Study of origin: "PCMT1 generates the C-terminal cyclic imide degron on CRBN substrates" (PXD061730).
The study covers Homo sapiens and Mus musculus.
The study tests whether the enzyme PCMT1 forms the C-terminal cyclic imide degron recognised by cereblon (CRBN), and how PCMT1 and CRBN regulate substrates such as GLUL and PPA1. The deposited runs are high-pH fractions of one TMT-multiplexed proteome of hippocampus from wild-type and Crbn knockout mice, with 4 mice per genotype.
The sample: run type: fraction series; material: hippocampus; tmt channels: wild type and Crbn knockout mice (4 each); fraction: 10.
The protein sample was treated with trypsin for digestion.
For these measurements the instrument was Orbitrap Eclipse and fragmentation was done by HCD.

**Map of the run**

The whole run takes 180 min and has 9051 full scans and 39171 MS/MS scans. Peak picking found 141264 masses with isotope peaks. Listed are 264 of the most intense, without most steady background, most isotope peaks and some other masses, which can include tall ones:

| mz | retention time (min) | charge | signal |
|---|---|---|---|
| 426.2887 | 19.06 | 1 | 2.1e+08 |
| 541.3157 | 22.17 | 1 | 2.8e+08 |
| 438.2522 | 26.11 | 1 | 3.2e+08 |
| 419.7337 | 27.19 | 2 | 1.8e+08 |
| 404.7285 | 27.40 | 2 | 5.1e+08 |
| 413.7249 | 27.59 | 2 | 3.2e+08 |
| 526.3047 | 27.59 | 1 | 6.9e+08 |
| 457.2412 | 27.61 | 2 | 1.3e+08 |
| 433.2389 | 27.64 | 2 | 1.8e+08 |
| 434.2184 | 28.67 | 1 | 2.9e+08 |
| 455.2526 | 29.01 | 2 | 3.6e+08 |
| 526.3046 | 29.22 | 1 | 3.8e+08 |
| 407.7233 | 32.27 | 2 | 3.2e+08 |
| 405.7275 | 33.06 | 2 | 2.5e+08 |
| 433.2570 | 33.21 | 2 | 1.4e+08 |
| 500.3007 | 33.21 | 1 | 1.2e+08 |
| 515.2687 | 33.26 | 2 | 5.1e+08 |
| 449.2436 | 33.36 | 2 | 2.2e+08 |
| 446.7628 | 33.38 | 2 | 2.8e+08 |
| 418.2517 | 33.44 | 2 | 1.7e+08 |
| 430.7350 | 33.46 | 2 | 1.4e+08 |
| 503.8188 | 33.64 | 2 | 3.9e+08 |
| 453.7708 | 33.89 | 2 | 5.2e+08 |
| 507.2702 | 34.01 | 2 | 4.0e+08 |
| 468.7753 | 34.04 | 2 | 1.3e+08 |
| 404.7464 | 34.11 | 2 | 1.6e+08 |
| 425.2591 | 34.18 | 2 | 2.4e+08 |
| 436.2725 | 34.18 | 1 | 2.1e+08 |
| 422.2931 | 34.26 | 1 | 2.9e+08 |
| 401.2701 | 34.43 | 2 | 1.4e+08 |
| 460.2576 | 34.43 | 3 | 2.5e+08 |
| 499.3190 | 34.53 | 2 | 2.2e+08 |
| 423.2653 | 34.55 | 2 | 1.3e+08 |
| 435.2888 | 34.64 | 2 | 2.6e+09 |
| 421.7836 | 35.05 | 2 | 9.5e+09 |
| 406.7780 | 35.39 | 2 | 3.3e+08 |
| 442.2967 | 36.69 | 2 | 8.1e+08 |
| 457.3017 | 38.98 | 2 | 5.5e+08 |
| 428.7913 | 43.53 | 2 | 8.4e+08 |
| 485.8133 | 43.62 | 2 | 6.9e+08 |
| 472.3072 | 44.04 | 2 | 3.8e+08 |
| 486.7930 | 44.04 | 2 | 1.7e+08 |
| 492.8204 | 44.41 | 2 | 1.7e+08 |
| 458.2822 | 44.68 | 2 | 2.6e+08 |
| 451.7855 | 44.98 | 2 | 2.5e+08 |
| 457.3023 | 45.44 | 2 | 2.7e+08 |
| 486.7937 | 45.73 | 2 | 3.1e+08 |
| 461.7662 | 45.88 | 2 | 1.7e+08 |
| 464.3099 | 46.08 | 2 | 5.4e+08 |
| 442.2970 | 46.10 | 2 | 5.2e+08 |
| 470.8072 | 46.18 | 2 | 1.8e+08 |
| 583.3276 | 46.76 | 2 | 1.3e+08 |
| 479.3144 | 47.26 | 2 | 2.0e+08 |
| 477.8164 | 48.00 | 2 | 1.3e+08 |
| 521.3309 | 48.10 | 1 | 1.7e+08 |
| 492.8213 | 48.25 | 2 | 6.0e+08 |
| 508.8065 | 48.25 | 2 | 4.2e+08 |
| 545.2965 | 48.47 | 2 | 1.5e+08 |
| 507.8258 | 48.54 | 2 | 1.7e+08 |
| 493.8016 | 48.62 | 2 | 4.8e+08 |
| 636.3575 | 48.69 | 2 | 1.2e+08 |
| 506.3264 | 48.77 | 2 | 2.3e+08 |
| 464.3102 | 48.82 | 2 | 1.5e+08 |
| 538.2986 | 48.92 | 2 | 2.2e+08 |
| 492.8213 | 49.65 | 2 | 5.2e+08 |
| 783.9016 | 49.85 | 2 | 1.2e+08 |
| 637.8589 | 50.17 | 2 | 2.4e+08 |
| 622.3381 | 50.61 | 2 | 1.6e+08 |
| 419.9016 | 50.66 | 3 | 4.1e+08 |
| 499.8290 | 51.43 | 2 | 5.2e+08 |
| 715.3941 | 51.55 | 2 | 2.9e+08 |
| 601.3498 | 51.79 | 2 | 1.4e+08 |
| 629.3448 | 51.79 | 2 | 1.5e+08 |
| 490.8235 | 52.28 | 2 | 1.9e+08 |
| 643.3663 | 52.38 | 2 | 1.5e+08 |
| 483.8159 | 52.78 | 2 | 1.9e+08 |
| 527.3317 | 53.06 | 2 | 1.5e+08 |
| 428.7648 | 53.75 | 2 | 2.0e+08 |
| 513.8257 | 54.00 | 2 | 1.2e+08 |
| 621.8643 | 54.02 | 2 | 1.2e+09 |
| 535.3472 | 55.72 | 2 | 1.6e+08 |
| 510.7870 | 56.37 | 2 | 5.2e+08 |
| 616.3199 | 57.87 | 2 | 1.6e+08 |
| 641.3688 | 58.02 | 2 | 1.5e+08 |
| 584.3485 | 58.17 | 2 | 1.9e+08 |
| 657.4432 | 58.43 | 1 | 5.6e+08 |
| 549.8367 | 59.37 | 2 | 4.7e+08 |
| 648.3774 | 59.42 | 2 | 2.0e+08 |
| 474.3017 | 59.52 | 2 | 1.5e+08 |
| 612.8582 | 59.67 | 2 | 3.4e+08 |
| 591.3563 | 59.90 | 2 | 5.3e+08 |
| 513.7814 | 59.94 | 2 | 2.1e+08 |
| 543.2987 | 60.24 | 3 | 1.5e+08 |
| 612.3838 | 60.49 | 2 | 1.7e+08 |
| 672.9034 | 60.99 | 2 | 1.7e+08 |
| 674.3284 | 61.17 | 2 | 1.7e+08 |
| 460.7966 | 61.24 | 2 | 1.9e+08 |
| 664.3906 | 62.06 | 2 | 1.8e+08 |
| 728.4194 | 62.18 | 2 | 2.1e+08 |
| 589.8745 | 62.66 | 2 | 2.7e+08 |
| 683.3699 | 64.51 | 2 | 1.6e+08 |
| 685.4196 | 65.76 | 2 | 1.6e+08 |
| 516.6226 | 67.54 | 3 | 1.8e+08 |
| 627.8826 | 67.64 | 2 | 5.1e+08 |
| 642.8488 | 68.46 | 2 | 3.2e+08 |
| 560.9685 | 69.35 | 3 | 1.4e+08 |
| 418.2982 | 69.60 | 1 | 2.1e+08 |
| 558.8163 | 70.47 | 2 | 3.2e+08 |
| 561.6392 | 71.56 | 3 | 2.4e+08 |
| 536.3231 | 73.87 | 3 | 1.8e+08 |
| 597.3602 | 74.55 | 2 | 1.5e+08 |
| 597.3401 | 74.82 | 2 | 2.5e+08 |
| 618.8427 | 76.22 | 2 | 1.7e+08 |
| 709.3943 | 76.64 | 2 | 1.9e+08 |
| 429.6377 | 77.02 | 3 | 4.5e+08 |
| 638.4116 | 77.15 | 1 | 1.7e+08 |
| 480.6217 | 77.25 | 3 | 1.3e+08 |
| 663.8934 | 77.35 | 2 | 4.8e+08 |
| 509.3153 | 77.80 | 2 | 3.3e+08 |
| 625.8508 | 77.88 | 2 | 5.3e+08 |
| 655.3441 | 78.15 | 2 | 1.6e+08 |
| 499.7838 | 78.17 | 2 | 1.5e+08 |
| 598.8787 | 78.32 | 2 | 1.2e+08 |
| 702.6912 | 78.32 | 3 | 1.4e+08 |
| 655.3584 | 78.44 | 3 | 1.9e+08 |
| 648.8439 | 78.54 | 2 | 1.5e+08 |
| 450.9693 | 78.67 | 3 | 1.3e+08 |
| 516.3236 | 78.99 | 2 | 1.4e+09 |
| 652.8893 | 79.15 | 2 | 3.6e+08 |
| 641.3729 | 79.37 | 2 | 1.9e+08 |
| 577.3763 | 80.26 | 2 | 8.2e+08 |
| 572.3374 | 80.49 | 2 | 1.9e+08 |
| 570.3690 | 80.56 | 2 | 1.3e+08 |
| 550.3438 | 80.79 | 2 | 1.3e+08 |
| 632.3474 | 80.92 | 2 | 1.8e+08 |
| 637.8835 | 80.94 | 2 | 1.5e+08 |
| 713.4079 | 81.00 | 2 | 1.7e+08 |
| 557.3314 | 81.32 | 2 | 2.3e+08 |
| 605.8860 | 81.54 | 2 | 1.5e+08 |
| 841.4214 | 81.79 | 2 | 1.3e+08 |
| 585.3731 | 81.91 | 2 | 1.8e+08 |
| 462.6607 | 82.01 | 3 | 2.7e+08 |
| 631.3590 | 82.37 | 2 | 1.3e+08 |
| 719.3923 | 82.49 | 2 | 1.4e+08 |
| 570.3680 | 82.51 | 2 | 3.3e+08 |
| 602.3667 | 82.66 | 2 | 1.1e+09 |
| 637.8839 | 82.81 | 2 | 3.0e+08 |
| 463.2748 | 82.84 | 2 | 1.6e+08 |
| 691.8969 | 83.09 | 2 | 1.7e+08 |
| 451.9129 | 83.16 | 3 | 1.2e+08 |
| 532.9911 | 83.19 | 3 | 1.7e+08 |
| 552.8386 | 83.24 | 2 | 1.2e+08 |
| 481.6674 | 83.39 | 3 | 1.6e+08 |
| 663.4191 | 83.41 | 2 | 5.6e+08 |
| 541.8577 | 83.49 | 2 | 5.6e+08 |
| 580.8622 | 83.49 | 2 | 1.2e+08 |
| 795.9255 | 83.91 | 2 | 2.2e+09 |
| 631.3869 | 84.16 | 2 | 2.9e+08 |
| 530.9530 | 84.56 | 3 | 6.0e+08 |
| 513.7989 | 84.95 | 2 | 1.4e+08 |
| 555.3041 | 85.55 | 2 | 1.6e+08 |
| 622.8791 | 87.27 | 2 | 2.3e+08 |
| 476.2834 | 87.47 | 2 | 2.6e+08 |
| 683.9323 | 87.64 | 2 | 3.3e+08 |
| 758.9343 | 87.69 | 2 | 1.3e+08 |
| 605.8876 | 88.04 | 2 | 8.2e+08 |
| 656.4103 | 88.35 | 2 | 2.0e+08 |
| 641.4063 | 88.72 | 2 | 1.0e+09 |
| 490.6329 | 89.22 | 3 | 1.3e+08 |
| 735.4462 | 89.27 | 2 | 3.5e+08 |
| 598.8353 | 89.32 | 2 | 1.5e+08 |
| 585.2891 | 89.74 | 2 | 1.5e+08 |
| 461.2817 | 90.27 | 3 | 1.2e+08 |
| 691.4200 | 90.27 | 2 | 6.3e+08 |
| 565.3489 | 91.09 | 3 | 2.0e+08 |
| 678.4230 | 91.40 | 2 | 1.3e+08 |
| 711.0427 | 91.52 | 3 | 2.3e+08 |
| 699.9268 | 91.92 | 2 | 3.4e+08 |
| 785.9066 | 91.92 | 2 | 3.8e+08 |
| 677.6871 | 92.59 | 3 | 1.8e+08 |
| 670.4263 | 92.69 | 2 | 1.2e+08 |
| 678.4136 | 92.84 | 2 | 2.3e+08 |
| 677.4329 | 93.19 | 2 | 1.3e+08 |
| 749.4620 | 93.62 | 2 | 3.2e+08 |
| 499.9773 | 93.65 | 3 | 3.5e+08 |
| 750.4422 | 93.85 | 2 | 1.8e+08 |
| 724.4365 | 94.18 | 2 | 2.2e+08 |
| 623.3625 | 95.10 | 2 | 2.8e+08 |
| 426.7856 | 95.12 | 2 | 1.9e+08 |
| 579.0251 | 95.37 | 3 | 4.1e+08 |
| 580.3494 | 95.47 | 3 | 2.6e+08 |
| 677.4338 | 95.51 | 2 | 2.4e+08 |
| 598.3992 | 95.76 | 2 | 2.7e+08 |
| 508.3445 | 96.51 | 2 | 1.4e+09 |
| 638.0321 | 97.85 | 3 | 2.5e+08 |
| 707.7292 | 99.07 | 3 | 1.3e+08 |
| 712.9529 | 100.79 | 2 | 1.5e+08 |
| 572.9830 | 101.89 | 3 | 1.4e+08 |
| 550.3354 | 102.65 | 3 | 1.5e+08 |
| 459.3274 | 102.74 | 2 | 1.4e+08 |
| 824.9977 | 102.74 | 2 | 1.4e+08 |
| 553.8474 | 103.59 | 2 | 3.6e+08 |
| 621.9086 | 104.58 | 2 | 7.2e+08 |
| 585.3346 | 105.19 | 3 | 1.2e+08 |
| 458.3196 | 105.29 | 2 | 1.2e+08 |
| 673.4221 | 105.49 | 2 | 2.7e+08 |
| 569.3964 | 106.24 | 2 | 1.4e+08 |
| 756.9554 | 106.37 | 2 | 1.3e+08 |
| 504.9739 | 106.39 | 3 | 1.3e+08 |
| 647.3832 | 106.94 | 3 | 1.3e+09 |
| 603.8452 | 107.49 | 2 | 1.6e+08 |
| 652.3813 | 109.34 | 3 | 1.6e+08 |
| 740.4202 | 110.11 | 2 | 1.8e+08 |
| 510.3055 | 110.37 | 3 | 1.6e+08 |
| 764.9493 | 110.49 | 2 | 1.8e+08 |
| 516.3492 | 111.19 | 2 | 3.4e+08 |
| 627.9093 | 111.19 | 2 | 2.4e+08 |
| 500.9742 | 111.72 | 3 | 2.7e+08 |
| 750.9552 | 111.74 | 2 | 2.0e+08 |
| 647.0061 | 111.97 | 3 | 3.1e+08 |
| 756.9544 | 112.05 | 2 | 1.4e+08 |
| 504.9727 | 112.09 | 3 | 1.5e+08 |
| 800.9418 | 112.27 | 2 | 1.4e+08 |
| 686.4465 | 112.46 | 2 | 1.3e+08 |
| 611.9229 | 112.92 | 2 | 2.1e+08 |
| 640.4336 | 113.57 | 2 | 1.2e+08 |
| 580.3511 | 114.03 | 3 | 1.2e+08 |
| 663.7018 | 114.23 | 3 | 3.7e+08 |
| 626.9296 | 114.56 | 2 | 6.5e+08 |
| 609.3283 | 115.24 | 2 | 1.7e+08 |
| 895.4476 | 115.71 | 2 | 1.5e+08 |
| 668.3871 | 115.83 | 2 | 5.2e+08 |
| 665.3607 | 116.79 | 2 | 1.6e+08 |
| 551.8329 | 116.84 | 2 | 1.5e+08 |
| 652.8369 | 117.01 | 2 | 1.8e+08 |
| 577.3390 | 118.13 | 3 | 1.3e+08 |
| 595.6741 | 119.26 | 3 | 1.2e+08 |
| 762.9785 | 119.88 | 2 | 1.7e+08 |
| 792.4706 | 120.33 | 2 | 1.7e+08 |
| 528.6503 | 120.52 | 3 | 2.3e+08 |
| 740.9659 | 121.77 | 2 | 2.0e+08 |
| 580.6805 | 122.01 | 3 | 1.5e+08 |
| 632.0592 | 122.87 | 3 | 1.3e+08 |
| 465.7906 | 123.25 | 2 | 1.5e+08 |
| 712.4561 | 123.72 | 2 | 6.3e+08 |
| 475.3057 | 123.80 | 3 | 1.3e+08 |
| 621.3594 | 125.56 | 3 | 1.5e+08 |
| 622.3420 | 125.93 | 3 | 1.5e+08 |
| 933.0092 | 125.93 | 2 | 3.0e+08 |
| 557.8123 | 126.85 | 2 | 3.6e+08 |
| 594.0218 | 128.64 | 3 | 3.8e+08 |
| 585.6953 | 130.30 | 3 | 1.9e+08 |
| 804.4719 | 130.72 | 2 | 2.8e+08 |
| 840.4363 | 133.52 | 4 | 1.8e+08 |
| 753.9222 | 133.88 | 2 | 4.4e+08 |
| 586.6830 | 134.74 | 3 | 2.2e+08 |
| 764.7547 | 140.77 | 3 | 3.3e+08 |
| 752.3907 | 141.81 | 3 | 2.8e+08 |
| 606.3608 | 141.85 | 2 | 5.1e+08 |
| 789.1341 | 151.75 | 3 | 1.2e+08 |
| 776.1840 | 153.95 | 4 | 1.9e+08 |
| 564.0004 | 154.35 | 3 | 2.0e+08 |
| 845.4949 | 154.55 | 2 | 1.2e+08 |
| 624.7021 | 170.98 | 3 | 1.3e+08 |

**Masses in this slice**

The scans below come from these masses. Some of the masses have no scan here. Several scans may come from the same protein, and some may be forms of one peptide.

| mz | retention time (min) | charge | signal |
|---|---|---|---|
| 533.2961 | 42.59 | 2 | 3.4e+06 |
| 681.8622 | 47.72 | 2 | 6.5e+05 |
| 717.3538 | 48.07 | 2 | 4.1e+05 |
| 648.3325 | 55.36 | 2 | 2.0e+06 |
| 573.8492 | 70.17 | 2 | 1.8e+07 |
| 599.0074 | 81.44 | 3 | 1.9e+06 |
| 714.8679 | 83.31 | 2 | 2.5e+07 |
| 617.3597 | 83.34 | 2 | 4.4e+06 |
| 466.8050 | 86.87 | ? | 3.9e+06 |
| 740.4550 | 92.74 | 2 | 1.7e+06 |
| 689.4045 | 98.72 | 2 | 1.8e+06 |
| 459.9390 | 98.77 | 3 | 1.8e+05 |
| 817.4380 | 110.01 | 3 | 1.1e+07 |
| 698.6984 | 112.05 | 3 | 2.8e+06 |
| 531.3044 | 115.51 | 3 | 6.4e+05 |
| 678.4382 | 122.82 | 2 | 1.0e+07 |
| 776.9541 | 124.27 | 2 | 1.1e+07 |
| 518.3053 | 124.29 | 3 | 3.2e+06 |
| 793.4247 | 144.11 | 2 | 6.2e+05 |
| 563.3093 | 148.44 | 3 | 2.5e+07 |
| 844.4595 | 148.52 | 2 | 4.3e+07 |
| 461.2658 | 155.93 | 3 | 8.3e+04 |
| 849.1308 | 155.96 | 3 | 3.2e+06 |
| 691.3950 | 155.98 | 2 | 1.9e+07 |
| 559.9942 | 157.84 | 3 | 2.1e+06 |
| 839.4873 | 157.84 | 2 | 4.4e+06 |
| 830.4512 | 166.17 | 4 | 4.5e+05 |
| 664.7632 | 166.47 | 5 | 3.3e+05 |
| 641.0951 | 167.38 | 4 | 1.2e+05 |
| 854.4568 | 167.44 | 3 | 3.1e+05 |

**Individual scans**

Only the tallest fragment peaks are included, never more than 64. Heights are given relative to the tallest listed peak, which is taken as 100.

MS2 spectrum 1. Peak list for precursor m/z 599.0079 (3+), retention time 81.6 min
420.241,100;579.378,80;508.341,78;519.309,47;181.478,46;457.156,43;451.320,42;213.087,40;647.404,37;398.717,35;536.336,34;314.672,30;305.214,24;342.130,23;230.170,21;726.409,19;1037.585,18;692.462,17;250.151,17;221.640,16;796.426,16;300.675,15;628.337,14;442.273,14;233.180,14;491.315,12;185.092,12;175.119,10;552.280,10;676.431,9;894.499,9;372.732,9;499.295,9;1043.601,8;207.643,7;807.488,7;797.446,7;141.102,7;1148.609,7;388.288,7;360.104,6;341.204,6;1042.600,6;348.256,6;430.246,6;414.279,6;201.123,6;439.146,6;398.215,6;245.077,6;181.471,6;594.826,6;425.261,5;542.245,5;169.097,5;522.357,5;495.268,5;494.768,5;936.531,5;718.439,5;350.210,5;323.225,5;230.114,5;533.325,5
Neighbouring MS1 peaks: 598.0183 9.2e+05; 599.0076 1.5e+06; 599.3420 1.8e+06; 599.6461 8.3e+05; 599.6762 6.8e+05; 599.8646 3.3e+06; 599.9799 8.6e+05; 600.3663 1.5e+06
Call: DVK(tmtpro)PDEDLAGK(tmtpro), probability 99%
From: SRC kinase signaling inhibitor 1 (Srcin1, Q9QWI6)
Peak identities:
305.21  intact tag
342.13  internal-PDE
360.10  internal-DED
372.73  b4 2+
430.25  b5 2+
451.32  y1
457.16  internal-PDED
491.32  y2-NH3
494.77  b6 2+
495.27  b6 2+ M+1
508.34  y2
552.28  b7 2+
579.38  y3
647.40  b3
692.46  y4
807.49  y5
936.53  y6
1148.61  y8

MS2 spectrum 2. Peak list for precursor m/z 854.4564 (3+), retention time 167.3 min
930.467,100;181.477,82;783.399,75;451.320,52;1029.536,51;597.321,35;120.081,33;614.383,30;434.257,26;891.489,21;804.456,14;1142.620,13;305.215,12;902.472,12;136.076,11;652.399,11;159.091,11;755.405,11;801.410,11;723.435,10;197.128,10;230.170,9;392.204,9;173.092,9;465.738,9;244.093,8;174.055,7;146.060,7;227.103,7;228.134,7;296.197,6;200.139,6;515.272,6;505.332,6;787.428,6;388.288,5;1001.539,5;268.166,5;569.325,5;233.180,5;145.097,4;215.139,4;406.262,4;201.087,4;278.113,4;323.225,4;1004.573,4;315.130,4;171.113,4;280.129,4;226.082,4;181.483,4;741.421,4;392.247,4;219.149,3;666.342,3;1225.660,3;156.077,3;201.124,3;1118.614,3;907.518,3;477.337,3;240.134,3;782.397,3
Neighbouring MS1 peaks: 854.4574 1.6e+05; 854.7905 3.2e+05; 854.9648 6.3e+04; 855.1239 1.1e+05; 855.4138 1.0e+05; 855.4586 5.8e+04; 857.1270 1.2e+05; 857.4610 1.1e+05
Call: (tmtpro)-EYWFVLTAENLSW(kyn)YK(tmtpro), probability 90%
From: Dynamin-1 (Dnm1, P39053)
Peak identities:
120.08  imm F
136.08  imm Y
145.10  internal-TA-CO
159.09  imm W
173.09  internal-TA
197.13  internal-LT-H2O
200.14  internal-NL-CO
201.09  internal-AE
201.12  internal-LS
215.14  internal-LT
226.08  internal-EN-H2O
228.13  internal-NL
244.09  internal-EN
278.11  internal-SW(kyn)
305.22  intact tag
315.13  internal-AEN
406.26  a1
434.26  b1
451.32  y1
569.33  a2
597.32  b2
614.38  y2
755.41  a3
783.40  b3
787.43  y3-NH3
804.46  y3
891.49  y4
902.47  a4
930.47  b4
1001.54  a5
1004.57  y5
1029.54  b5
1118.61  y6
1142.62  b6
1225.66  b7-H2O

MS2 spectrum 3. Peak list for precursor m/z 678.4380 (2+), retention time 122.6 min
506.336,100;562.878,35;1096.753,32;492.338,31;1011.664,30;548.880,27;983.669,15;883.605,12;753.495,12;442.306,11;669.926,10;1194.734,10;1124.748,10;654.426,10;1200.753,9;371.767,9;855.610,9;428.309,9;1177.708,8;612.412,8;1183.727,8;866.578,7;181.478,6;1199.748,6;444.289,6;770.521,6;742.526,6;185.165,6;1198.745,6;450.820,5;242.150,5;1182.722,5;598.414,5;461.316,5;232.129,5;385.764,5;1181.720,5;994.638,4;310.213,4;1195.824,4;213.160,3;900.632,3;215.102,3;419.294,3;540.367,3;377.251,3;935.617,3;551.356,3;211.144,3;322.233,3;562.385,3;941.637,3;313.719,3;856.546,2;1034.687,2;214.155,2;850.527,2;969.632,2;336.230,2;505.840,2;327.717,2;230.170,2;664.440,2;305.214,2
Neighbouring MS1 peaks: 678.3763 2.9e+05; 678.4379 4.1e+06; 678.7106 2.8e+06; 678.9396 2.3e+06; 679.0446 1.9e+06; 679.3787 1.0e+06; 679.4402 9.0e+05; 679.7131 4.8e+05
Call: (tmtpro)-RPLVLQLVN, probability 99%
From: Dynamin-1 (Dnm1, P39053)
Peak identities:
185.17  internal-LV-CO
211.14  internal-PL
213.16  internal-LV
214.16  internal-LQ-CO
215.10  y2-NH3
232.13  y2
242.15  internal-LQ
305.21  intact tag
310.21  internal-PLV
377.25  b4-NH3 2+
385.76  b4 2+
442.31  b5 2+
461.32  b1
506.34  b6 2+
551.36  internal-PLVLQ
562.88  b7 2+
612.41  b8 2+
654.43  b3-NH3
664.44  internal-PLVLQL
669.93  parent-NH3 2+
742.53  a4
753.50  b4-NH3
770.52  b4
855.61  a5
866.58  b5-NH3
883.61  b5
983.67  a6
994.64  b6-NH3
1011.66  b6
1096.75  a7
1124.75  b7

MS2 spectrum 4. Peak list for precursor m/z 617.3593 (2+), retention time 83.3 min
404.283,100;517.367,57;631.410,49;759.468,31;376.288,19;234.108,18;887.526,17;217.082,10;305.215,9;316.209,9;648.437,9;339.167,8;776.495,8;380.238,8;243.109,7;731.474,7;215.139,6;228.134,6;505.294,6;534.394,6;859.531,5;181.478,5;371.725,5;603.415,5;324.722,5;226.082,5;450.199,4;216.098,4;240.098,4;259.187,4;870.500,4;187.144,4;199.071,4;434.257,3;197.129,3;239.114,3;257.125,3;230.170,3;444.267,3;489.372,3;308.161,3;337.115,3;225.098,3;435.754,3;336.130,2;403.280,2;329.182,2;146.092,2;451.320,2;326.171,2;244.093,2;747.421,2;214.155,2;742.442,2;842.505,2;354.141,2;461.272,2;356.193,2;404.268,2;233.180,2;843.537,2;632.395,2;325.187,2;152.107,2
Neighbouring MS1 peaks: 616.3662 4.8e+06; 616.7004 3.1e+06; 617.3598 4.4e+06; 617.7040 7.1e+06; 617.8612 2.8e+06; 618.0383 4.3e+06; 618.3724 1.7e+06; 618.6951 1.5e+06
Call: (tmtpro)-VLNQQLTN, probability 99%
From: Dynamin-1 (Dnm1, P39053) (or a close relative)
Peak identities:
187.14  internal-LT-CO
197.13  internal-LT-H2O
215.14  internal-LT
216.10  y2-H2O
217.08  y2-NH3
228.13  internal-LN
234.11  y2
243.11  internal-NQ
257.13  internal-QQ
305.22  intact tag
329.18  y3-H2O
356.19  internal-LNQ
376.29  a1
404.28  b1
489.37  a2
517.37  b2
603.42  a3
631.41  b3
731.47  a4
742.44  b4-NH3
759.47  b4
859.53  a5
870.50  b5-NH3
887.53  b5

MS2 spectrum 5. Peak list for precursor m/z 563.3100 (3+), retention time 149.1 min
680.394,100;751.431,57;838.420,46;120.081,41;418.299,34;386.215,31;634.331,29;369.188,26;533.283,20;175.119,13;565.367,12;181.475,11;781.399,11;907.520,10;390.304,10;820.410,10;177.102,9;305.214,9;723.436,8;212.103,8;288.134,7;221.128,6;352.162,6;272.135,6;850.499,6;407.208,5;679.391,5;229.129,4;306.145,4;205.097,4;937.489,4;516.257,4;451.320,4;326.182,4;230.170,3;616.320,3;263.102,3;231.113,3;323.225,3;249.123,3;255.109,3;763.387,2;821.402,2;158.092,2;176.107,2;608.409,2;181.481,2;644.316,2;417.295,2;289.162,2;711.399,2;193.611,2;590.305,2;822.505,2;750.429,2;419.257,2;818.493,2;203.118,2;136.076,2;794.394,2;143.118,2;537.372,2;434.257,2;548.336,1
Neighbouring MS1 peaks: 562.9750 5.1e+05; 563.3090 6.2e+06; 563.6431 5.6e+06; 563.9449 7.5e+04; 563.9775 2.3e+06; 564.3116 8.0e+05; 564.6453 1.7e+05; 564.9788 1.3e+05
Call: (tmtpro)-IFDAVGFTFPNR, probability 99%
From: Neurochondrin (Ncdn, Q9Z0E0)
Peak identities:
120.08  imm F
158.09  y1-NH3
175.12  y1
177.10  internal-GF-CO
193.61  y3 2+
205.10  internal-GF
212.10  internal-PN
221.13  internal-FT-CO
231.11  internal-FT-H2O
249.12  internal-FT
263.10  internal-FD
272.14  y2-NH3
288.13  internal-GFT-H2O
289.16  y2
305.21  intact tag
306.15  internal-GFT
369.19  y3-NH3
386.22  y3
390.30  a1
418.30  b1
516.26  y4-NH3
533.28  y4
537.37  a2
565.37  b2
616.32  y5-H2O
634.33  y5
680.39  b3
723.44  a4
751.43  b4
763.39  y6-H2O
781.40  y6
820.41  y7-H2O
822.51  a5
838.42  y7
850.50  b5
907.52  b6
937.49  y8

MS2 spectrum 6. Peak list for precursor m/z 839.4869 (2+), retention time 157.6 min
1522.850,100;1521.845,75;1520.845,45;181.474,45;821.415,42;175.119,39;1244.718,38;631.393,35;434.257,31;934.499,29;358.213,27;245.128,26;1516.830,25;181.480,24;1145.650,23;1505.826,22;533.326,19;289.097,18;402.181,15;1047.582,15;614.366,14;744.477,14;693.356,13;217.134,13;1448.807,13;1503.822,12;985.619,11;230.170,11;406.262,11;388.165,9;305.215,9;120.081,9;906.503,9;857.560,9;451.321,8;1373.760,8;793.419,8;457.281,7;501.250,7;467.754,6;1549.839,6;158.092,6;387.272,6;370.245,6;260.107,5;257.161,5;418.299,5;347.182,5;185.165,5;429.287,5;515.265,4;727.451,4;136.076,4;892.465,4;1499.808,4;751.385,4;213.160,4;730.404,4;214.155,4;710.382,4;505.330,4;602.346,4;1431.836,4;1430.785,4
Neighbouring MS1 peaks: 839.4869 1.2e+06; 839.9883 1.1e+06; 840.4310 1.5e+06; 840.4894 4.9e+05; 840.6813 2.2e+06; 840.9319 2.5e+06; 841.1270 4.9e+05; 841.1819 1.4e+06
Call: (tmtpro)-EVC(cam)QLLPFLVR, probability 99%
From: Neurochondrin (Ncdn, Q9Z0E0)
Peak identities:
120.08  imm F
158.09  y1-NH3
175.12  y1
257.16  y2-NH3
305.22  intact tag
358.21  internal-LPF
370.25  y3-NH3
387.27  y3
388.17  internal-VC(cam)Q
402.18  internal-C(cam)QL
406.26  a1
429.29  y7 2+
434.26  b1
457.28  internal-PFLV
501.25  internal-VC(cam)QL
505.33  a2
515.27  internal-C(cam)QLL
533.33  b2
614.37  y5-NH3
631.39  y5
693.36  b3
727.45  y6-NH3
744.48  y6
793.42  a4
821.42  b4
857.56  y7
906.50  a5
934.50  b5
985.62  y8
1047.58  b6
1145.65  y9
1244.72  y10

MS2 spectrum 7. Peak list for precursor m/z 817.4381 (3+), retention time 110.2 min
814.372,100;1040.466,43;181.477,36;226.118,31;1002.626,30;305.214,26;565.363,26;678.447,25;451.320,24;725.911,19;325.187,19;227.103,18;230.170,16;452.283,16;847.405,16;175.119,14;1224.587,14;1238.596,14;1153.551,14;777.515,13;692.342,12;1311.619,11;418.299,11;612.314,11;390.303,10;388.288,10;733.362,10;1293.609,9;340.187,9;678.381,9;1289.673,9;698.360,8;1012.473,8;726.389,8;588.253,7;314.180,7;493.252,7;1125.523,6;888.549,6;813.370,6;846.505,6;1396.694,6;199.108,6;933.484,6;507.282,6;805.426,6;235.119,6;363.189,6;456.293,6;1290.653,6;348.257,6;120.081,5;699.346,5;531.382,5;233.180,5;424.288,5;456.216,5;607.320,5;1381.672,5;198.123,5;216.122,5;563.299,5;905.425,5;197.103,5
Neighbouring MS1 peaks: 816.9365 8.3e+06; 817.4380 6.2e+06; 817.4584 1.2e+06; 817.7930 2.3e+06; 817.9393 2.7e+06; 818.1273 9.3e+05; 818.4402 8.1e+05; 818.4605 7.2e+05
Call: (tmtpro)-FC(cam)SDPELASHPQVLNK(tmtpro), probability 99%
From: Neurochondrin (Ncdn, Q9Z0E0)
Peak identities:
120.08  imm F
198.12  internal-PQ-CO
199.11  internal-PE-CO
226.12  internal-PQ
227.10  internal-PE
235.12  internal-HP
305.21  intact tag
325.19  internal-PQV
340.19  internal-PEL
424.29  a1
451.32  y1
452.28  b1
565.36  y2
612.31  b2
678.45  y3
699.35  b3
777.52  y4
814.37  b4
888.55  y5-NH3
1002.63  y6
1012.47  a6
1040.47  b6
1153.55  b7
1224.59  b8
1293.61  b9-H2O
1311.62  b9

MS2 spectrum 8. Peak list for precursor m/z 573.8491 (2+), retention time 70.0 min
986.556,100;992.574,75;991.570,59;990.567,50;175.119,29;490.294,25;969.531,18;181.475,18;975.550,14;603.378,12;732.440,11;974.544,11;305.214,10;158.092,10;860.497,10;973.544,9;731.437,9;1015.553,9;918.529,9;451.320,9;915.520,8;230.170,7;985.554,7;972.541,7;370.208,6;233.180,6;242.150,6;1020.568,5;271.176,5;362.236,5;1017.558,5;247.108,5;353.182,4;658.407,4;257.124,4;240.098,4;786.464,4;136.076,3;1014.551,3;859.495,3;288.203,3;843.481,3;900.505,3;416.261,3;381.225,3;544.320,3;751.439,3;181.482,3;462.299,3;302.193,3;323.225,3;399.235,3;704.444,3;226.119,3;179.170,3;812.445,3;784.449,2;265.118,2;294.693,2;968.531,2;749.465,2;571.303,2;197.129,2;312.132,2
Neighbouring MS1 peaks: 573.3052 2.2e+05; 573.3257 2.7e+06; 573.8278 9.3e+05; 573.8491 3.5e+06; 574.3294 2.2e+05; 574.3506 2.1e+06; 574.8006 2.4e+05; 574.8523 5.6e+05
Call: (tmtpro)-GQLQQLR, probability 99%
From: SRC kinase signaling inhibitor 1 (Srcin1, Q9QWI6) (or a close relative)
Peak identities:
158.09  y1-NH3
175.12  y1
271.18  y2-NH3
288.20  y2
305.21  intact tag
362.24  b1
399.24  y3-NH3
416.26  y3
462.30  a2
490.29  b2
544.32  y4
603.38  b3
731.44  b4
859.50  b5

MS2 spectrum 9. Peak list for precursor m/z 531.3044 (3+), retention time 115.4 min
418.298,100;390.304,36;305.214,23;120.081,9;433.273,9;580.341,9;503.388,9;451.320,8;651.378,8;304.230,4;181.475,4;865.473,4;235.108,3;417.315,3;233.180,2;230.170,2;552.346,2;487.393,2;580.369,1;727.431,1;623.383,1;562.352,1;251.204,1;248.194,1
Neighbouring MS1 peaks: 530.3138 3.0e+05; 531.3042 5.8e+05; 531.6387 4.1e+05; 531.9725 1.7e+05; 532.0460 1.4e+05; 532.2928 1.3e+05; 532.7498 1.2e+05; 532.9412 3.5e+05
Call: (tmtpro)-QFAVDFEK(tmtpro), probability 99%
From: Dynamin-1 (Dnm1, P39053) (or a close relative)
Peak identities:
120.08  imm F
305.21  intact tag
433.27  b1
451.32  y1
552.35  a2
562.35  y2-H2O
580.34  b2
580.37  y2
623.38  a3
651.38  b3
727.43  y3
865.47  b5

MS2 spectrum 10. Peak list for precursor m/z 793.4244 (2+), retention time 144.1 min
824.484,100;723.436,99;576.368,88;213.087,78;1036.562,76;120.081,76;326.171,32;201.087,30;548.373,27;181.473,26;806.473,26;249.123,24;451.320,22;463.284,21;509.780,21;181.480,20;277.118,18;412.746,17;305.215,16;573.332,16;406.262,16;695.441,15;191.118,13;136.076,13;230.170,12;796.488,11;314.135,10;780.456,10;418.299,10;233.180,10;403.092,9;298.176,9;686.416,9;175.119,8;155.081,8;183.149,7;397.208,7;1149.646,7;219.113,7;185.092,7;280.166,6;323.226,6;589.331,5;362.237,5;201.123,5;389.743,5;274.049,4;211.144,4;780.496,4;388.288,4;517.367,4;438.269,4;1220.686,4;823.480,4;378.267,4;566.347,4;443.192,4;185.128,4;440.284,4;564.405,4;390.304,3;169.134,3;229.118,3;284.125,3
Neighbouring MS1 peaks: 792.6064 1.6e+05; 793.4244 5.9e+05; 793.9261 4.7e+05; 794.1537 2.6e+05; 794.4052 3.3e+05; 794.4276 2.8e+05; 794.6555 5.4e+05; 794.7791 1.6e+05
Call: (tmtpro)-TGLFTPDLAFEA, probability 99%
From: a variant or close relative of Dynamin-1 (Dnm1, P39053)
Peak identities:
120.08  imm F
185.09  internal-PD-CO
185.13  internal-LA
191.12  internal-AF-CO
201.09  y2-H2O
201.12  internal-DL-CO
213.09  internal-PD
219.11  internal-AF
229.12  internal-DL
249.12  internal-FT
277.12  internal-FE
305.22  intact tag
314.14  internal-TPD
326.17  internal-PDL
378.27  a1
397.21  internal-PDLA
406.26  b1
463.28  b2
548.37  a3
576.37  b3
695.44  a4
723.44  b4
796.49  a5
806.47  b5-H2O
824.48  b5
1036.56  b7
1149.65  b8
1220.69  b9

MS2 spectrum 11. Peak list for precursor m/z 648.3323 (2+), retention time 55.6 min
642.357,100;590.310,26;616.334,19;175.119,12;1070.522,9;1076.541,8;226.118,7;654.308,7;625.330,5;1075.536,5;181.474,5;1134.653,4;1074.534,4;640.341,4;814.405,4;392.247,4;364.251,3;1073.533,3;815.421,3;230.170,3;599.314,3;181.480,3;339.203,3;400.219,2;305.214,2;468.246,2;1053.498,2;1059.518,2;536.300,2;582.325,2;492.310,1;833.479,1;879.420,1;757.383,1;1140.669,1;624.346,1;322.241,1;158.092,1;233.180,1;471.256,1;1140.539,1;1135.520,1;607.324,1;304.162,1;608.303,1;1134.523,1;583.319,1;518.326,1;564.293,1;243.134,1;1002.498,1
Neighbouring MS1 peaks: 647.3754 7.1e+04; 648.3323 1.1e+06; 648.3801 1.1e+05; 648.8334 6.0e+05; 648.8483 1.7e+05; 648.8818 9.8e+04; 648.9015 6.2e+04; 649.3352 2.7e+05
Call: (tmtpro)-SM(ox)DPQLER, probability 99%
From: Dynamin-1 (Dnm1, P39053) (or a close relative)
Peak identities:
158.09  y1-NH3
175.12  y1
226.12  internal-PQ
243.13  internal-LE
304.16  y2
305.21  intact tag
339.20  internal-PQL
364.25  a1
392.25  b1
400.22  y3-NH3
468.25  internal-PQLE
590.31  b3-CH4SO
616.33  parent-CH4SO 2+
624.35  y5-H2O
625.33  y5-NH3
642.36  y5
654.31  b3
757.38  y6
815.42  b5-CH4SO
879.42  b5

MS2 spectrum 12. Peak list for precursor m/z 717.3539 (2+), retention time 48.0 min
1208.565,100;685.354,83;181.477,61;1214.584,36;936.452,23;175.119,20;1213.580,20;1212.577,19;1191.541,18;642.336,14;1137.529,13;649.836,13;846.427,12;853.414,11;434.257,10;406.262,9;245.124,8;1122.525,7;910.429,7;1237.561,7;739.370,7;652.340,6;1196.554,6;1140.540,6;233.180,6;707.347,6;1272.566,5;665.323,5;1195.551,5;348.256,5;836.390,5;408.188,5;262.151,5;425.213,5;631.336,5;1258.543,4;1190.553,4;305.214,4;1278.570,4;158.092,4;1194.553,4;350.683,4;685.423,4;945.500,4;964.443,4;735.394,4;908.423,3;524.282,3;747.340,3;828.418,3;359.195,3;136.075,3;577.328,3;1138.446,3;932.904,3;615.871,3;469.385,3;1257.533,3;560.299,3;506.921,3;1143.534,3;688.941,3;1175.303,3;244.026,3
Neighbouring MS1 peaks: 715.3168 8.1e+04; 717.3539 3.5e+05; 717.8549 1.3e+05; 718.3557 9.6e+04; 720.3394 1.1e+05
Call: (tmtpro)-EM(ox)NSQVYSR, probability 99%
From: Probable phospholipid-transporting ATPase IIA (Atp9a, O70228)
Peak identities:
136.08  imm Y
158.09  y1-NH3
175.12  y1
245.12  y2-NH3
262.15  y2
305.21  intact tag
406.26  a1
408.19  y3-NH3
425.21  y3
434.26  b1
524.28  y4
631.34  b3-CH4SO
652.34  y5
685.35  parent-CH4SO 2+
739.37  y6
836.39  y7-NH3
846.43  b5-CH4SO
853.41  y7
910.43  b5
936.45  y8-CH4SO
945.50  b6-CH4SO

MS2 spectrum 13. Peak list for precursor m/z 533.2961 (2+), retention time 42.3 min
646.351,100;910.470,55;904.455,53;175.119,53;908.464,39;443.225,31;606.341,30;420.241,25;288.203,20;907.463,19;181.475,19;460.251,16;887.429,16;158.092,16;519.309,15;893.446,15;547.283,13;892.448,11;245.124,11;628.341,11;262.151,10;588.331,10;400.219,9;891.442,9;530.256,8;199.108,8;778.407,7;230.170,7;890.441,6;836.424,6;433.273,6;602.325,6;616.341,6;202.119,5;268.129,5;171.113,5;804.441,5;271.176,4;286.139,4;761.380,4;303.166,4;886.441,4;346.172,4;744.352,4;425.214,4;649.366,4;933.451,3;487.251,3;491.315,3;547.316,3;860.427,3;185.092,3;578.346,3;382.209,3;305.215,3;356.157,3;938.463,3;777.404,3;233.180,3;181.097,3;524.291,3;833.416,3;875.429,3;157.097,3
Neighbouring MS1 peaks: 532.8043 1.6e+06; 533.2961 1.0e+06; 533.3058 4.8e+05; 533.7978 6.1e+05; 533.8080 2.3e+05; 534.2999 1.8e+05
Call: (tmtpro)-DVSPTSR, probability 95%
From: Cortactin-binding protein 2 (Cttnbp2, B9EJA2)
Peak identities:
157.10  internal-SP-CO
158.09  y1-NH3
171.11  internal-PT-CO
175.12  y1
181.10  internal-PT-H2O
185.09  internal-SP
199.11  internal-PT
245.12  y2-NH3
262.15  y2
268.13  internal-SPT-H2O
286.14  internal-SPT
305.22  intact tag
346.17  y3-NH3
420.24  b1
443.23  y4-NH3
460.25  y4
491.32  a2
519.31  b2
524.29  parent-H2O 2+
530.26  y5-NH3
547.28  y5
578.35  a3
588.33  b3-H2O
606.34  b3
628.34  y6-H2O
646.35  y6
804.44  b5

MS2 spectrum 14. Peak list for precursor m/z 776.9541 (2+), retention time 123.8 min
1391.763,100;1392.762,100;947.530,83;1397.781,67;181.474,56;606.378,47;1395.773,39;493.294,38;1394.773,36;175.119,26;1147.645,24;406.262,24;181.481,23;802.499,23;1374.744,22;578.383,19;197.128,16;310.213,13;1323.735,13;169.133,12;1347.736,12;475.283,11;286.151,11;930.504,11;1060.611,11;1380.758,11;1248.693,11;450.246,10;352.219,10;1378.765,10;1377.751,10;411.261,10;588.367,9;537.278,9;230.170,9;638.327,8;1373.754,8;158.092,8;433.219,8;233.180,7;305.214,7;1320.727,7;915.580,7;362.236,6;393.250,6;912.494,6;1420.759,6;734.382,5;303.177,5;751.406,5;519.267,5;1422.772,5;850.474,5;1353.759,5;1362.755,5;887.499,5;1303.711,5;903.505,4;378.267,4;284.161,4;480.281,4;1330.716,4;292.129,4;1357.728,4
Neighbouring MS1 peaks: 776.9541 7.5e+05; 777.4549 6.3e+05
Call: (tmtpro)-TSIPVLTSFGAR, probability 99%
From: SRC kinase signaling inhibitor 1 (Srcin1, Q9QWI6)
Peak identities:
158.09  y1-NH3
175.12  y1
286.15  y3-NH3
292.13  internal-SFG
303.18  y3
305.21  intact tag
310.21  internal-IPV
378.27  a1
406.26  b1
411.26  internal-PVLT
433.22  y4-NH3
450.25  y4
475.28  b2-H2O
493.29  b2
519.27  y5-H2O
537.28  y5
578.38  a3
588.37  b3-H2O
606.38  b3
638.33  y6
734.38  y7-NH3
751.41  y7
802.50  b5
850.47  y8
915.58  b6
930.50  y9-NH3
947.53  y9
1060.61  y10
1147.65  y11

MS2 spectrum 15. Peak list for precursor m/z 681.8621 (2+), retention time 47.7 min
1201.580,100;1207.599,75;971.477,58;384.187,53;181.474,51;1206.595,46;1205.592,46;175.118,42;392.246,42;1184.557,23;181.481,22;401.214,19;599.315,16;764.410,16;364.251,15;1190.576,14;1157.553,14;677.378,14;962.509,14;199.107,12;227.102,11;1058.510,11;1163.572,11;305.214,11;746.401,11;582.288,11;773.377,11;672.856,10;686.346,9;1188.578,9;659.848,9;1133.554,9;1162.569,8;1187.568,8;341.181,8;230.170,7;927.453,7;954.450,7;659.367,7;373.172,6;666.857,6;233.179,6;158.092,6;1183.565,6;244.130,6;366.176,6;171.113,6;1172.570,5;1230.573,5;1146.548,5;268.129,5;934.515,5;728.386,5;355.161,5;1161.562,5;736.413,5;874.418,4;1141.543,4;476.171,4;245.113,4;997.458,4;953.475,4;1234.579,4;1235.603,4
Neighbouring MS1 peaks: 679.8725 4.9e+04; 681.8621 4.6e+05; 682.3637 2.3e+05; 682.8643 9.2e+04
Call: (tmtpro)-SPTSSPTPQ(deam)R, probability 98%
From: Dynamin-1 (Dnm1, P39053)
Peak identities:
158.09  y1-NH3
175.12  y1
305.21  intact tag
364.25  a1
373.17  internal-PTSS
384.19  y3-NH3
392.25  b1
401.21  y3
582.29  y5-NH3
599.32  y5
659.37  b4-H2O
672.86  parent-H2O 2+
677.38  b4
686.35  y6
736.41  a5
746.40  b5-H2O
764.41  b5
773.38  y7
874.42  y8
934.52  a7
953.48  y9-H2O
954.45  y9-NH3
962.51  b7
971.48  y9

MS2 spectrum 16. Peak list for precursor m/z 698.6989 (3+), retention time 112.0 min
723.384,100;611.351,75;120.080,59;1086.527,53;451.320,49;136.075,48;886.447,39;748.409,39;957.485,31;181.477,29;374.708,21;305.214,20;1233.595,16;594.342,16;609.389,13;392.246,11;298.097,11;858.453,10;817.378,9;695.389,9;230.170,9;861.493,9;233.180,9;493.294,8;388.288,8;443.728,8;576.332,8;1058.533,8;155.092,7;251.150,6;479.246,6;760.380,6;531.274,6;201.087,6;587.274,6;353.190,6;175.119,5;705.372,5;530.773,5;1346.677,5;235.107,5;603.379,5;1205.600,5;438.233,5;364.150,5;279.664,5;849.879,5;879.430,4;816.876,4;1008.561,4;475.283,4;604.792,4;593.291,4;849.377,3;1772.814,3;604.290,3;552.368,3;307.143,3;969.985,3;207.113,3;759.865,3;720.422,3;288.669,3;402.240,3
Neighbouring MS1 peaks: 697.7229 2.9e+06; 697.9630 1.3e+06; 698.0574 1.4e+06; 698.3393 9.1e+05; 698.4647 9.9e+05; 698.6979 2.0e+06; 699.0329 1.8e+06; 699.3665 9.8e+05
Call: (tmtpro)-STTEYAEFLHC(cam)K(tmtpro), probability 99%
From: Dynamin-1 (Dnm1, P39053)
Peak identities:
120.08  imm F
136.08  imm Y
201.09  internal-AE
207.11  internal-YA-CO
235.11  internal-YA
251.15  internal-LH
298.10  internal-HC(cam)
305.21  intact tag
364.15  internal-EYA
374.71  y3 2+
392.25  b1
451.32  y1
475.28  b2-H2O
493.29  b2
576.33  b3-H2O
594.34  b3
611.35  y2
695.39  a4
705.37  b4-H2O
723.38  b4
748.41  y3
858.45  a5
861.49  y4
886.45  b5
957.49  b6
1008.56  y5
1058.53  a7
1086.53  b7
1205.60  a8
1233.60  b8
1346.68  b9

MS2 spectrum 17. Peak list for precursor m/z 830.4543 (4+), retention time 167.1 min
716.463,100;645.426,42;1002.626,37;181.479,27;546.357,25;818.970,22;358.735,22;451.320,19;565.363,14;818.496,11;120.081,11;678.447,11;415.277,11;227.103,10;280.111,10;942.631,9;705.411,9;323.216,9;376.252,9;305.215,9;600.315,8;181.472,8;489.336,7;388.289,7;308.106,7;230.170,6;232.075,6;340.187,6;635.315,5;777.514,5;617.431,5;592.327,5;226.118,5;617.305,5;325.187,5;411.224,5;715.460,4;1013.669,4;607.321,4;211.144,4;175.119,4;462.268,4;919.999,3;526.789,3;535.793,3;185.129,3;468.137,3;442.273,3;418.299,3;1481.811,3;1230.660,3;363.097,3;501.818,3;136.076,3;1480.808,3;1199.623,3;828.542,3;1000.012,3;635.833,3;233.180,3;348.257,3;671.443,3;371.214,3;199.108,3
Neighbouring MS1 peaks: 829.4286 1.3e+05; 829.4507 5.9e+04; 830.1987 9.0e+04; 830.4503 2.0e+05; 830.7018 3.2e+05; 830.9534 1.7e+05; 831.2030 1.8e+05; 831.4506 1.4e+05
Compared with scan 7, this peptide measures about 868.50 Da heavier. Shared peaks include scan 7's y1, y2, y3, y4 and y6. Shifted by that mass: scan 7's b2 to 1480.81 (b11 here).
Call: (tmtpro)-ALGVALLAC(cam)FC(cam)SDPELASHPQVLNK(tmtpro), probability 99%
From: Neurochondrin (Ncdn, Q9Z0E0)
Peak identities:
120.08  imm F
185.13  internal-AL
199.11  internal-PE-CO
226.12  internal-PQ
227.10  internal-PE
232.08  internal-AC(cam)
280.11  internal-C(cam)F-CO
305.22  intact tag
308.11  internal-C(cam)F
325.19  internal-PQV
340.19  internal-PEL
348.26  a1
363.10  internal-C(cam)SD
376.25  b1
411.22  internal-PELA
451.32  y1
468.14  internal-C(cam)FC(cam)
489.34  b2
501.82  y6 2+
546.36  b3
565.36  y2
617.43  a4
635.32  internal-PELASH
645.43  b4
678.45  y3
716.46  b5
777.51  y4
818.97  y12 2+
920.00  y14 2+
942.63  b7
1000.01  y15 2+
1002.63  y6
1013.67  b8
1480.81  b11
1481.81  b11 M+1

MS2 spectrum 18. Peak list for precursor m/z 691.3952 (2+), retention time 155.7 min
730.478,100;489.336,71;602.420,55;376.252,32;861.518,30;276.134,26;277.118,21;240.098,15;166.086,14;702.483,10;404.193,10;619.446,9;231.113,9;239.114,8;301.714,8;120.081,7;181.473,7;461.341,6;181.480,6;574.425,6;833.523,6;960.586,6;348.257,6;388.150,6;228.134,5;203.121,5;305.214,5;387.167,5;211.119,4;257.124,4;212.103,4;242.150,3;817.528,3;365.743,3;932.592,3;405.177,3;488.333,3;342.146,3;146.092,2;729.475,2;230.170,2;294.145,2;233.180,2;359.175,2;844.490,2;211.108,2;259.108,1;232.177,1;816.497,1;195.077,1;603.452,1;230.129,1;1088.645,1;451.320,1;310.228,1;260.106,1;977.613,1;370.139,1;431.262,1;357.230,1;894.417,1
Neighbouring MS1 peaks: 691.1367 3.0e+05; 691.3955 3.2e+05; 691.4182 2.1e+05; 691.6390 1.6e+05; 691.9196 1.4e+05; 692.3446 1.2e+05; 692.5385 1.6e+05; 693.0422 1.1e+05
Call: (tmtpro)-ALLQMVQQF, probability 99%
From: Dynamin-1 (Dnm1, P39053) (or a close relative)
Peak identities:
120.08  imm F
166.09  y1
228.13  internal-VQ
242.15  internal-LQ
257.12  internal-QQ
260.11  internal-QM
276.13  y2-H2O
277.12  y2-NH3
294.15  y2
305.21  intact tag
348.26  a1
359.18  internal-QMV
376.25  b1
404.19  y3-H2O
405.18  y3-NH3
461.34  a2
489.34  b2
574.43  a3
602.42  b3
702.48  a4
730.48  b4
833.52  a5
844.49  b5-NH3
861.52  b5
932.59  a6
960.59  b6
1088.65  b7

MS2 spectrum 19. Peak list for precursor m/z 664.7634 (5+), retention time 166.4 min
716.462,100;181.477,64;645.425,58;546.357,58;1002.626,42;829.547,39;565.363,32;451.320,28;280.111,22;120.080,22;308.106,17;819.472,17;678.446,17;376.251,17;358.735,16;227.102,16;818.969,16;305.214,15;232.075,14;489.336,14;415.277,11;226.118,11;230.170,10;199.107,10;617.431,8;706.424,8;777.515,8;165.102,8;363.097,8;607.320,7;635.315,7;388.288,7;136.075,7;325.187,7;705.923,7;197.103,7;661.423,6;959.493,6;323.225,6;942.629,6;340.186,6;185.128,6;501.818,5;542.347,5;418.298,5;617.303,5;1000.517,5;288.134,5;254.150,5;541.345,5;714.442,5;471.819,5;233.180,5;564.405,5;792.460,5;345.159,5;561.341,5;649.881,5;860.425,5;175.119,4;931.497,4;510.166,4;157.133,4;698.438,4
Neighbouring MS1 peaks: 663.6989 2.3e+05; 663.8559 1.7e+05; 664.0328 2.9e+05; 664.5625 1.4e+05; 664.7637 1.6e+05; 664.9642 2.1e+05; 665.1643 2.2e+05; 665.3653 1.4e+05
Call: (tmtpro)-ALGVALLAC(cam)FC(cam)SDPELASHPQVLNK(tmtpro) selected as M+1, probability 99%
From: Neurochondrin (Ncdn, Q9Z0E0)
Peak identities:
120.08  imm F
157.13  internal-AL-CO
185.13  internal-AL
199.11  internal-PE-CO
226.12  internal-PQ
227.10  internal-PE
232.08  internal-AC(cam)
280.11  internal-C(cam)F-CO
305.21  intact tag
308.11  internal-C(cam)F
325.19  internal-PQV
340.19  internal-PEL
345.16  internal-LAC(cam)
363.10  internal-C(cam)SD
376.25  b1
451.32  y1
489.34  b2
501.82  y6 2+
510.17  internal-FC(cam)SD
546.36  b3
565.36  y2
617.43  a4
635.32  internal-PELASH
645.43  b4
661.42  y3-NH3
678.45  y3
705.92  y10 2+
706.42  y10 2+ M+1
716.46  b5
777.52  y4
818.97  y12 2+
819.47  y12 2+ M+1
829.55  b6
942.63  b7
1002.63  y6

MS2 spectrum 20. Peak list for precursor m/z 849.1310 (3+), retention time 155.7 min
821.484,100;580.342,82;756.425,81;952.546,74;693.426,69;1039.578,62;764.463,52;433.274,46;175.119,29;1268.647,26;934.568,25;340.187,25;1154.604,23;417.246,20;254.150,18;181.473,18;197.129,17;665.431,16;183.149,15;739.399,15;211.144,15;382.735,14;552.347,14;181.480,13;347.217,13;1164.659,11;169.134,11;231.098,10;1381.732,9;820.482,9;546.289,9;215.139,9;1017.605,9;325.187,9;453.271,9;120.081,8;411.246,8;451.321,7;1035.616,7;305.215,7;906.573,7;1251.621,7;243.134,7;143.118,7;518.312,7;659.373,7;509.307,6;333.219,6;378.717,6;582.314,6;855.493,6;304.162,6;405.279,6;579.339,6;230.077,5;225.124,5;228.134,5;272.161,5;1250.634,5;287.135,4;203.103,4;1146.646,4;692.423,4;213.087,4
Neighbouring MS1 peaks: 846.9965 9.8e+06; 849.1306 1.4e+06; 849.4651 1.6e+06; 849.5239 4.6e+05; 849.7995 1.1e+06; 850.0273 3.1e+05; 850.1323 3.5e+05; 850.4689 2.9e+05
Call: (tmtpro)-QFIAGLTELNDSPVPLELER, probability 99%
From: a variant or close relative of Syntaxin-binding protein 5-like (Stxbp5l, Q5DQR4)
Peak identities:
120.08  imm F
169.13  internal-PV-CO
175.12  y1
183.15  internal-PL-CO
197.13  internal-PV
203.10  internal-TE-CO
211.14  internal-PL
213.09  internal-TE-H2O
215.14  internal-LT
225.12  internal-EL-H2O
228.13  internal-LN
230.08  internal-ND
231.10  internal-TE
243.13  internal-EL
254.15  internal-GLT-H2O
272.16  internal-GLT
287.14  y2-NH3
304.16  y2
305.22  intact tag
340.19  internal-PLE
378.72  y6 2+
405.28  a1
417.25  y3
433.27  b1
453.27  internal-PLEL
546.29  y4
552.35  a2
580.34  b2
582.31  internal-PLELE
659.37  y5
665.43  a3
693.43  b3
739.40  y6-NH3
756.43  y6
764.46  b4
821.48  b5
855.49  y7
906.57  a6
934.57  b6
952.55  y8
1017.61  b7-H2O
1035.62  b7
1039.58  y9
1146.65  b8-H2O
1154.60  y10
1164.66  b8
1250.63  y11-H2O
1251.62  y11-NH3
1268.65  y11
1381.73  y12

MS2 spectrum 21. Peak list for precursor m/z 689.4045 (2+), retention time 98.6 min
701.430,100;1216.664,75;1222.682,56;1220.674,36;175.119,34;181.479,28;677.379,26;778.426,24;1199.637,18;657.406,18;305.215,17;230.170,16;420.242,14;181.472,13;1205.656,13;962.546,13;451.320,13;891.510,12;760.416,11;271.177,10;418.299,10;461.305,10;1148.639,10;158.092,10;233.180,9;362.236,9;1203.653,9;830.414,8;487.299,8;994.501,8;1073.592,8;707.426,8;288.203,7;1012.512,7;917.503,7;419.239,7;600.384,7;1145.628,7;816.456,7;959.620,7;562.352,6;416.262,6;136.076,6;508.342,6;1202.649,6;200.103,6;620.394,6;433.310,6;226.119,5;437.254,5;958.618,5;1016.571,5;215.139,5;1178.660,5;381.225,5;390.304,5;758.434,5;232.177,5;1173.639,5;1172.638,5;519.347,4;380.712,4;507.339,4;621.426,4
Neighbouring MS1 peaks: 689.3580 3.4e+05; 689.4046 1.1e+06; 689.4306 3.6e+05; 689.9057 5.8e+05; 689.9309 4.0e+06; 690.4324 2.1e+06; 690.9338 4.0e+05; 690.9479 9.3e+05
Call: (tmtpro)-GVTDTLAQIR, probability 99%
From: SRC kinase signaling inhibitor 1 (Srcin1, Q9QWI6)
Peak identities:
158.09  y1-NH3
175.12  y1
271.18  y2-NH3
288.20  y2
305.22  intact tag
362.24  b1
416.26  y3
433.31  a2
461.31  b2
487.30  y4
562.35  b3
600.38  y5
677.38  b4
701.43  y6
760.42  b5-H2O
778.43  b5
816.46  y7
891.51  b6
917.50  y8
962.55  b7
1016.57  y9

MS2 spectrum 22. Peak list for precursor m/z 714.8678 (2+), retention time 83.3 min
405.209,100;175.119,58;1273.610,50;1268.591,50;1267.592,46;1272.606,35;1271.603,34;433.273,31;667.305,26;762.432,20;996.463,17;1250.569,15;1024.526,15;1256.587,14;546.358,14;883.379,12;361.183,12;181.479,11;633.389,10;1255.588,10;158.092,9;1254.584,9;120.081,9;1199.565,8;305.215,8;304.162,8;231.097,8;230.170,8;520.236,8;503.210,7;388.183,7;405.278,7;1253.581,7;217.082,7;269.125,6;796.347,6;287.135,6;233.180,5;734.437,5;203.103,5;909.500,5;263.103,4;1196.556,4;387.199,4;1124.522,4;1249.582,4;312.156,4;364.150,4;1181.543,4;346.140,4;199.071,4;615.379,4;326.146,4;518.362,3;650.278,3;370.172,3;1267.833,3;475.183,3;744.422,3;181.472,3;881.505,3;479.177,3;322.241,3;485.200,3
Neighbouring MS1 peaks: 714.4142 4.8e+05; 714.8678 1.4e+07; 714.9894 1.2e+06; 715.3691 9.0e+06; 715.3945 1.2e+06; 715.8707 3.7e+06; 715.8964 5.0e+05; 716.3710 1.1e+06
Call: (tmtpro)-QLSEFDTER, probability 99%
From: Cortactin-binding protein 2 (Cttnbp2, B9EJA2)
Peak identities:
120.08  imm F
158.09  y1-NH3
175.12  y1
199.07  internal-SE-H2O
203.10  internal-TE-CO
217.08  internal-SE
231.10  internal-TE
263.10  internal-FD
287.14  y2-NH3
304.16  y2
305.22  intact tag
346.14  internal-SEF-H2O
364.15  internal-SEF
387.20  y3-H2O
388.18  y3-NH3
405.21  y3
405.28  a1
433.27  b1
479.18  internal-SEFD
503.21  y4-NH3
518.36  a2
520.24  y4
546.36  b2
615.38  b3-H2O
633.39  b3
650.28  y5-NH3
667.31  y5
734.44  a4
744.42  b4-H2O
762.43  b4
796.35  y6
881.51  a5
883.38  y7
909.50  b5
996.46  y8
1024.53  b6

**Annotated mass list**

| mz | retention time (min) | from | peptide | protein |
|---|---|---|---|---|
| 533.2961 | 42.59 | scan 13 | (tmtpro)-DVSPTSR | Cttnbp2 |
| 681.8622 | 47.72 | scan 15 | (tmtpro)-SPTSSPTPQ(deam)R | Dnm1 |
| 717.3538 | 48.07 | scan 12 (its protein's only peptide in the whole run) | (tmtpro)-EM(ox)NSQVYSR | Atp9a (rests on one peptide) |
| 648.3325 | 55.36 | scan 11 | (tmtpro)-SM(ox)DPQLER | Dnm1 (or a close relative) |
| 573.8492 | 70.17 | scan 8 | (tmtpro)-GQLQQLR | Srcin1 (or a close relative) |
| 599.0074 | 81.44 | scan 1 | DVK(tmtpro)PDEDLAGK(tmtpro) | Srcin1 |
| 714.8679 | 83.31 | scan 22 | (tmtpro)-QLSEFDTER | Cttnbp2 |
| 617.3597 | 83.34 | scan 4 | (tmtpro)-VLNQQLTN | Dnm1 (or a close relative) |
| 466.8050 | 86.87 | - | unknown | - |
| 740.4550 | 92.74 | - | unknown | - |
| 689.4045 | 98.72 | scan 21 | (tmtpro)-GVTDTLAQIR | Srcin1 |
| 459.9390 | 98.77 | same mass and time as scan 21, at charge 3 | (tmtpro)-GVTDTLAQIR | Srcin1 |
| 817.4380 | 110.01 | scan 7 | (tmtpro)-FC(cam)SDPELASHPQVLNK(tmtpro) | Ncdn |
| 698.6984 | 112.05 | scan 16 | (tmtpro)-STTEYAEFLHC(cam)K(tmtpro) | Dnm1 |
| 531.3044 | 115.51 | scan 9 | (tmtpro)-QFAVDFEK(tmtpro) | Dnm1 (or a close relative) |
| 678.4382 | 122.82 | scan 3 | (tmtpro)-RPLVLQLVN | Dnm1 |
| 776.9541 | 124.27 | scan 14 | (tmtpro)-TSIPVLTSFGAR | Srcin1 |
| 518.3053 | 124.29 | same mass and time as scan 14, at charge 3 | (tmtpro)-TSIPVLTSFGAR | Srcin1 |
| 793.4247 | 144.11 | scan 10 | (tmtpro)-TGLFTPDLAFEA | a variant or close relative of Dnm1 |
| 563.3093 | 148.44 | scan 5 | (tmtpro)-IFDAVGFTFPNR | Ncdn |
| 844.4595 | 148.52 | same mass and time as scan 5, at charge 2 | (tmtpro)-IFDAVGFTFPNR | Ncdn |
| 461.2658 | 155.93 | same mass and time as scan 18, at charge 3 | (tmtpro)-ALLQMVQQF | Dnm1 (or a close relative) |
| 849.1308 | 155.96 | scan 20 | (tmtpro)-QFIAGLTELNDSPVPLELER | a variant or close relative of Stxbp5l |
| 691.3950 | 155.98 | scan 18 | (tmtpro)-ALLQMVQQF | Dnm1 (or a close relative) |
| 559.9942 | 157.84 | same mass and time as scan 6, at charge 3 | (tmtpro)-EVC(cam)QLLPFLVR | Ncdn |
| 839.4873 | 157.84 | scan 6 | (tmtpro)-EVC(cam)QLLPFLVR | Ncdn |
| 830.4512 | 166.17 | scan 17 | (tmtpro)-ALGVALLAC(cam)FC(cam)SDPELASHPQVLNK(tmtpro) | Ncdn |
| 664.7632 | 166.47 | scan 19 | (tmtpro)-ALGVALLAC(cam)FC(cam)SDPELASHPQVLNK(tmtpro) selected as M+1 | Ncdn |
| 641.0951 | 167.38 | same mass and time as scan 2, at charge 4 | (tmtpro)-EYWFVLTAENLSW(kyn)YK(tmtpro) | Dnm1 |
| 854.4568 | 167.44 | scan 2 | (tmtpro)-EYWFVLTAENLSW(kyn)YK(tmtpro) | Dnm1 |

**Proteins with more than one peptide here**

- Scans 1, 8, 14 and 21: 4 peptides of SRC kinase signaling inhibitor 1 (Srcin1, Q9QWI6). These scans cover residues 441-451, 733-739, 884-893 and 1233-1244 of its 1250 residues. 1 of the peptides could also come from a close relative.
- Scans 2, 3, 4, 9, 10, 11, 15, 16 and 18: 9 peptides of Dynamin-1 (Dnm1, P39053) or of its close relatives.
- Scans 5, 6, 7, 17 and 19: 4 peptides of Neurochondrin (Ncdn, Q9Z0E0). These scans cover residues 76-87, 105-129 and 413-423 of its 729 residues.
- Scans 13 and 22: 2 peptides of Cortactin-binding protein 2 (Cttnbp2, B9EJA2). These scans cover residues 229-237 and 470-476 of its 1648 residues.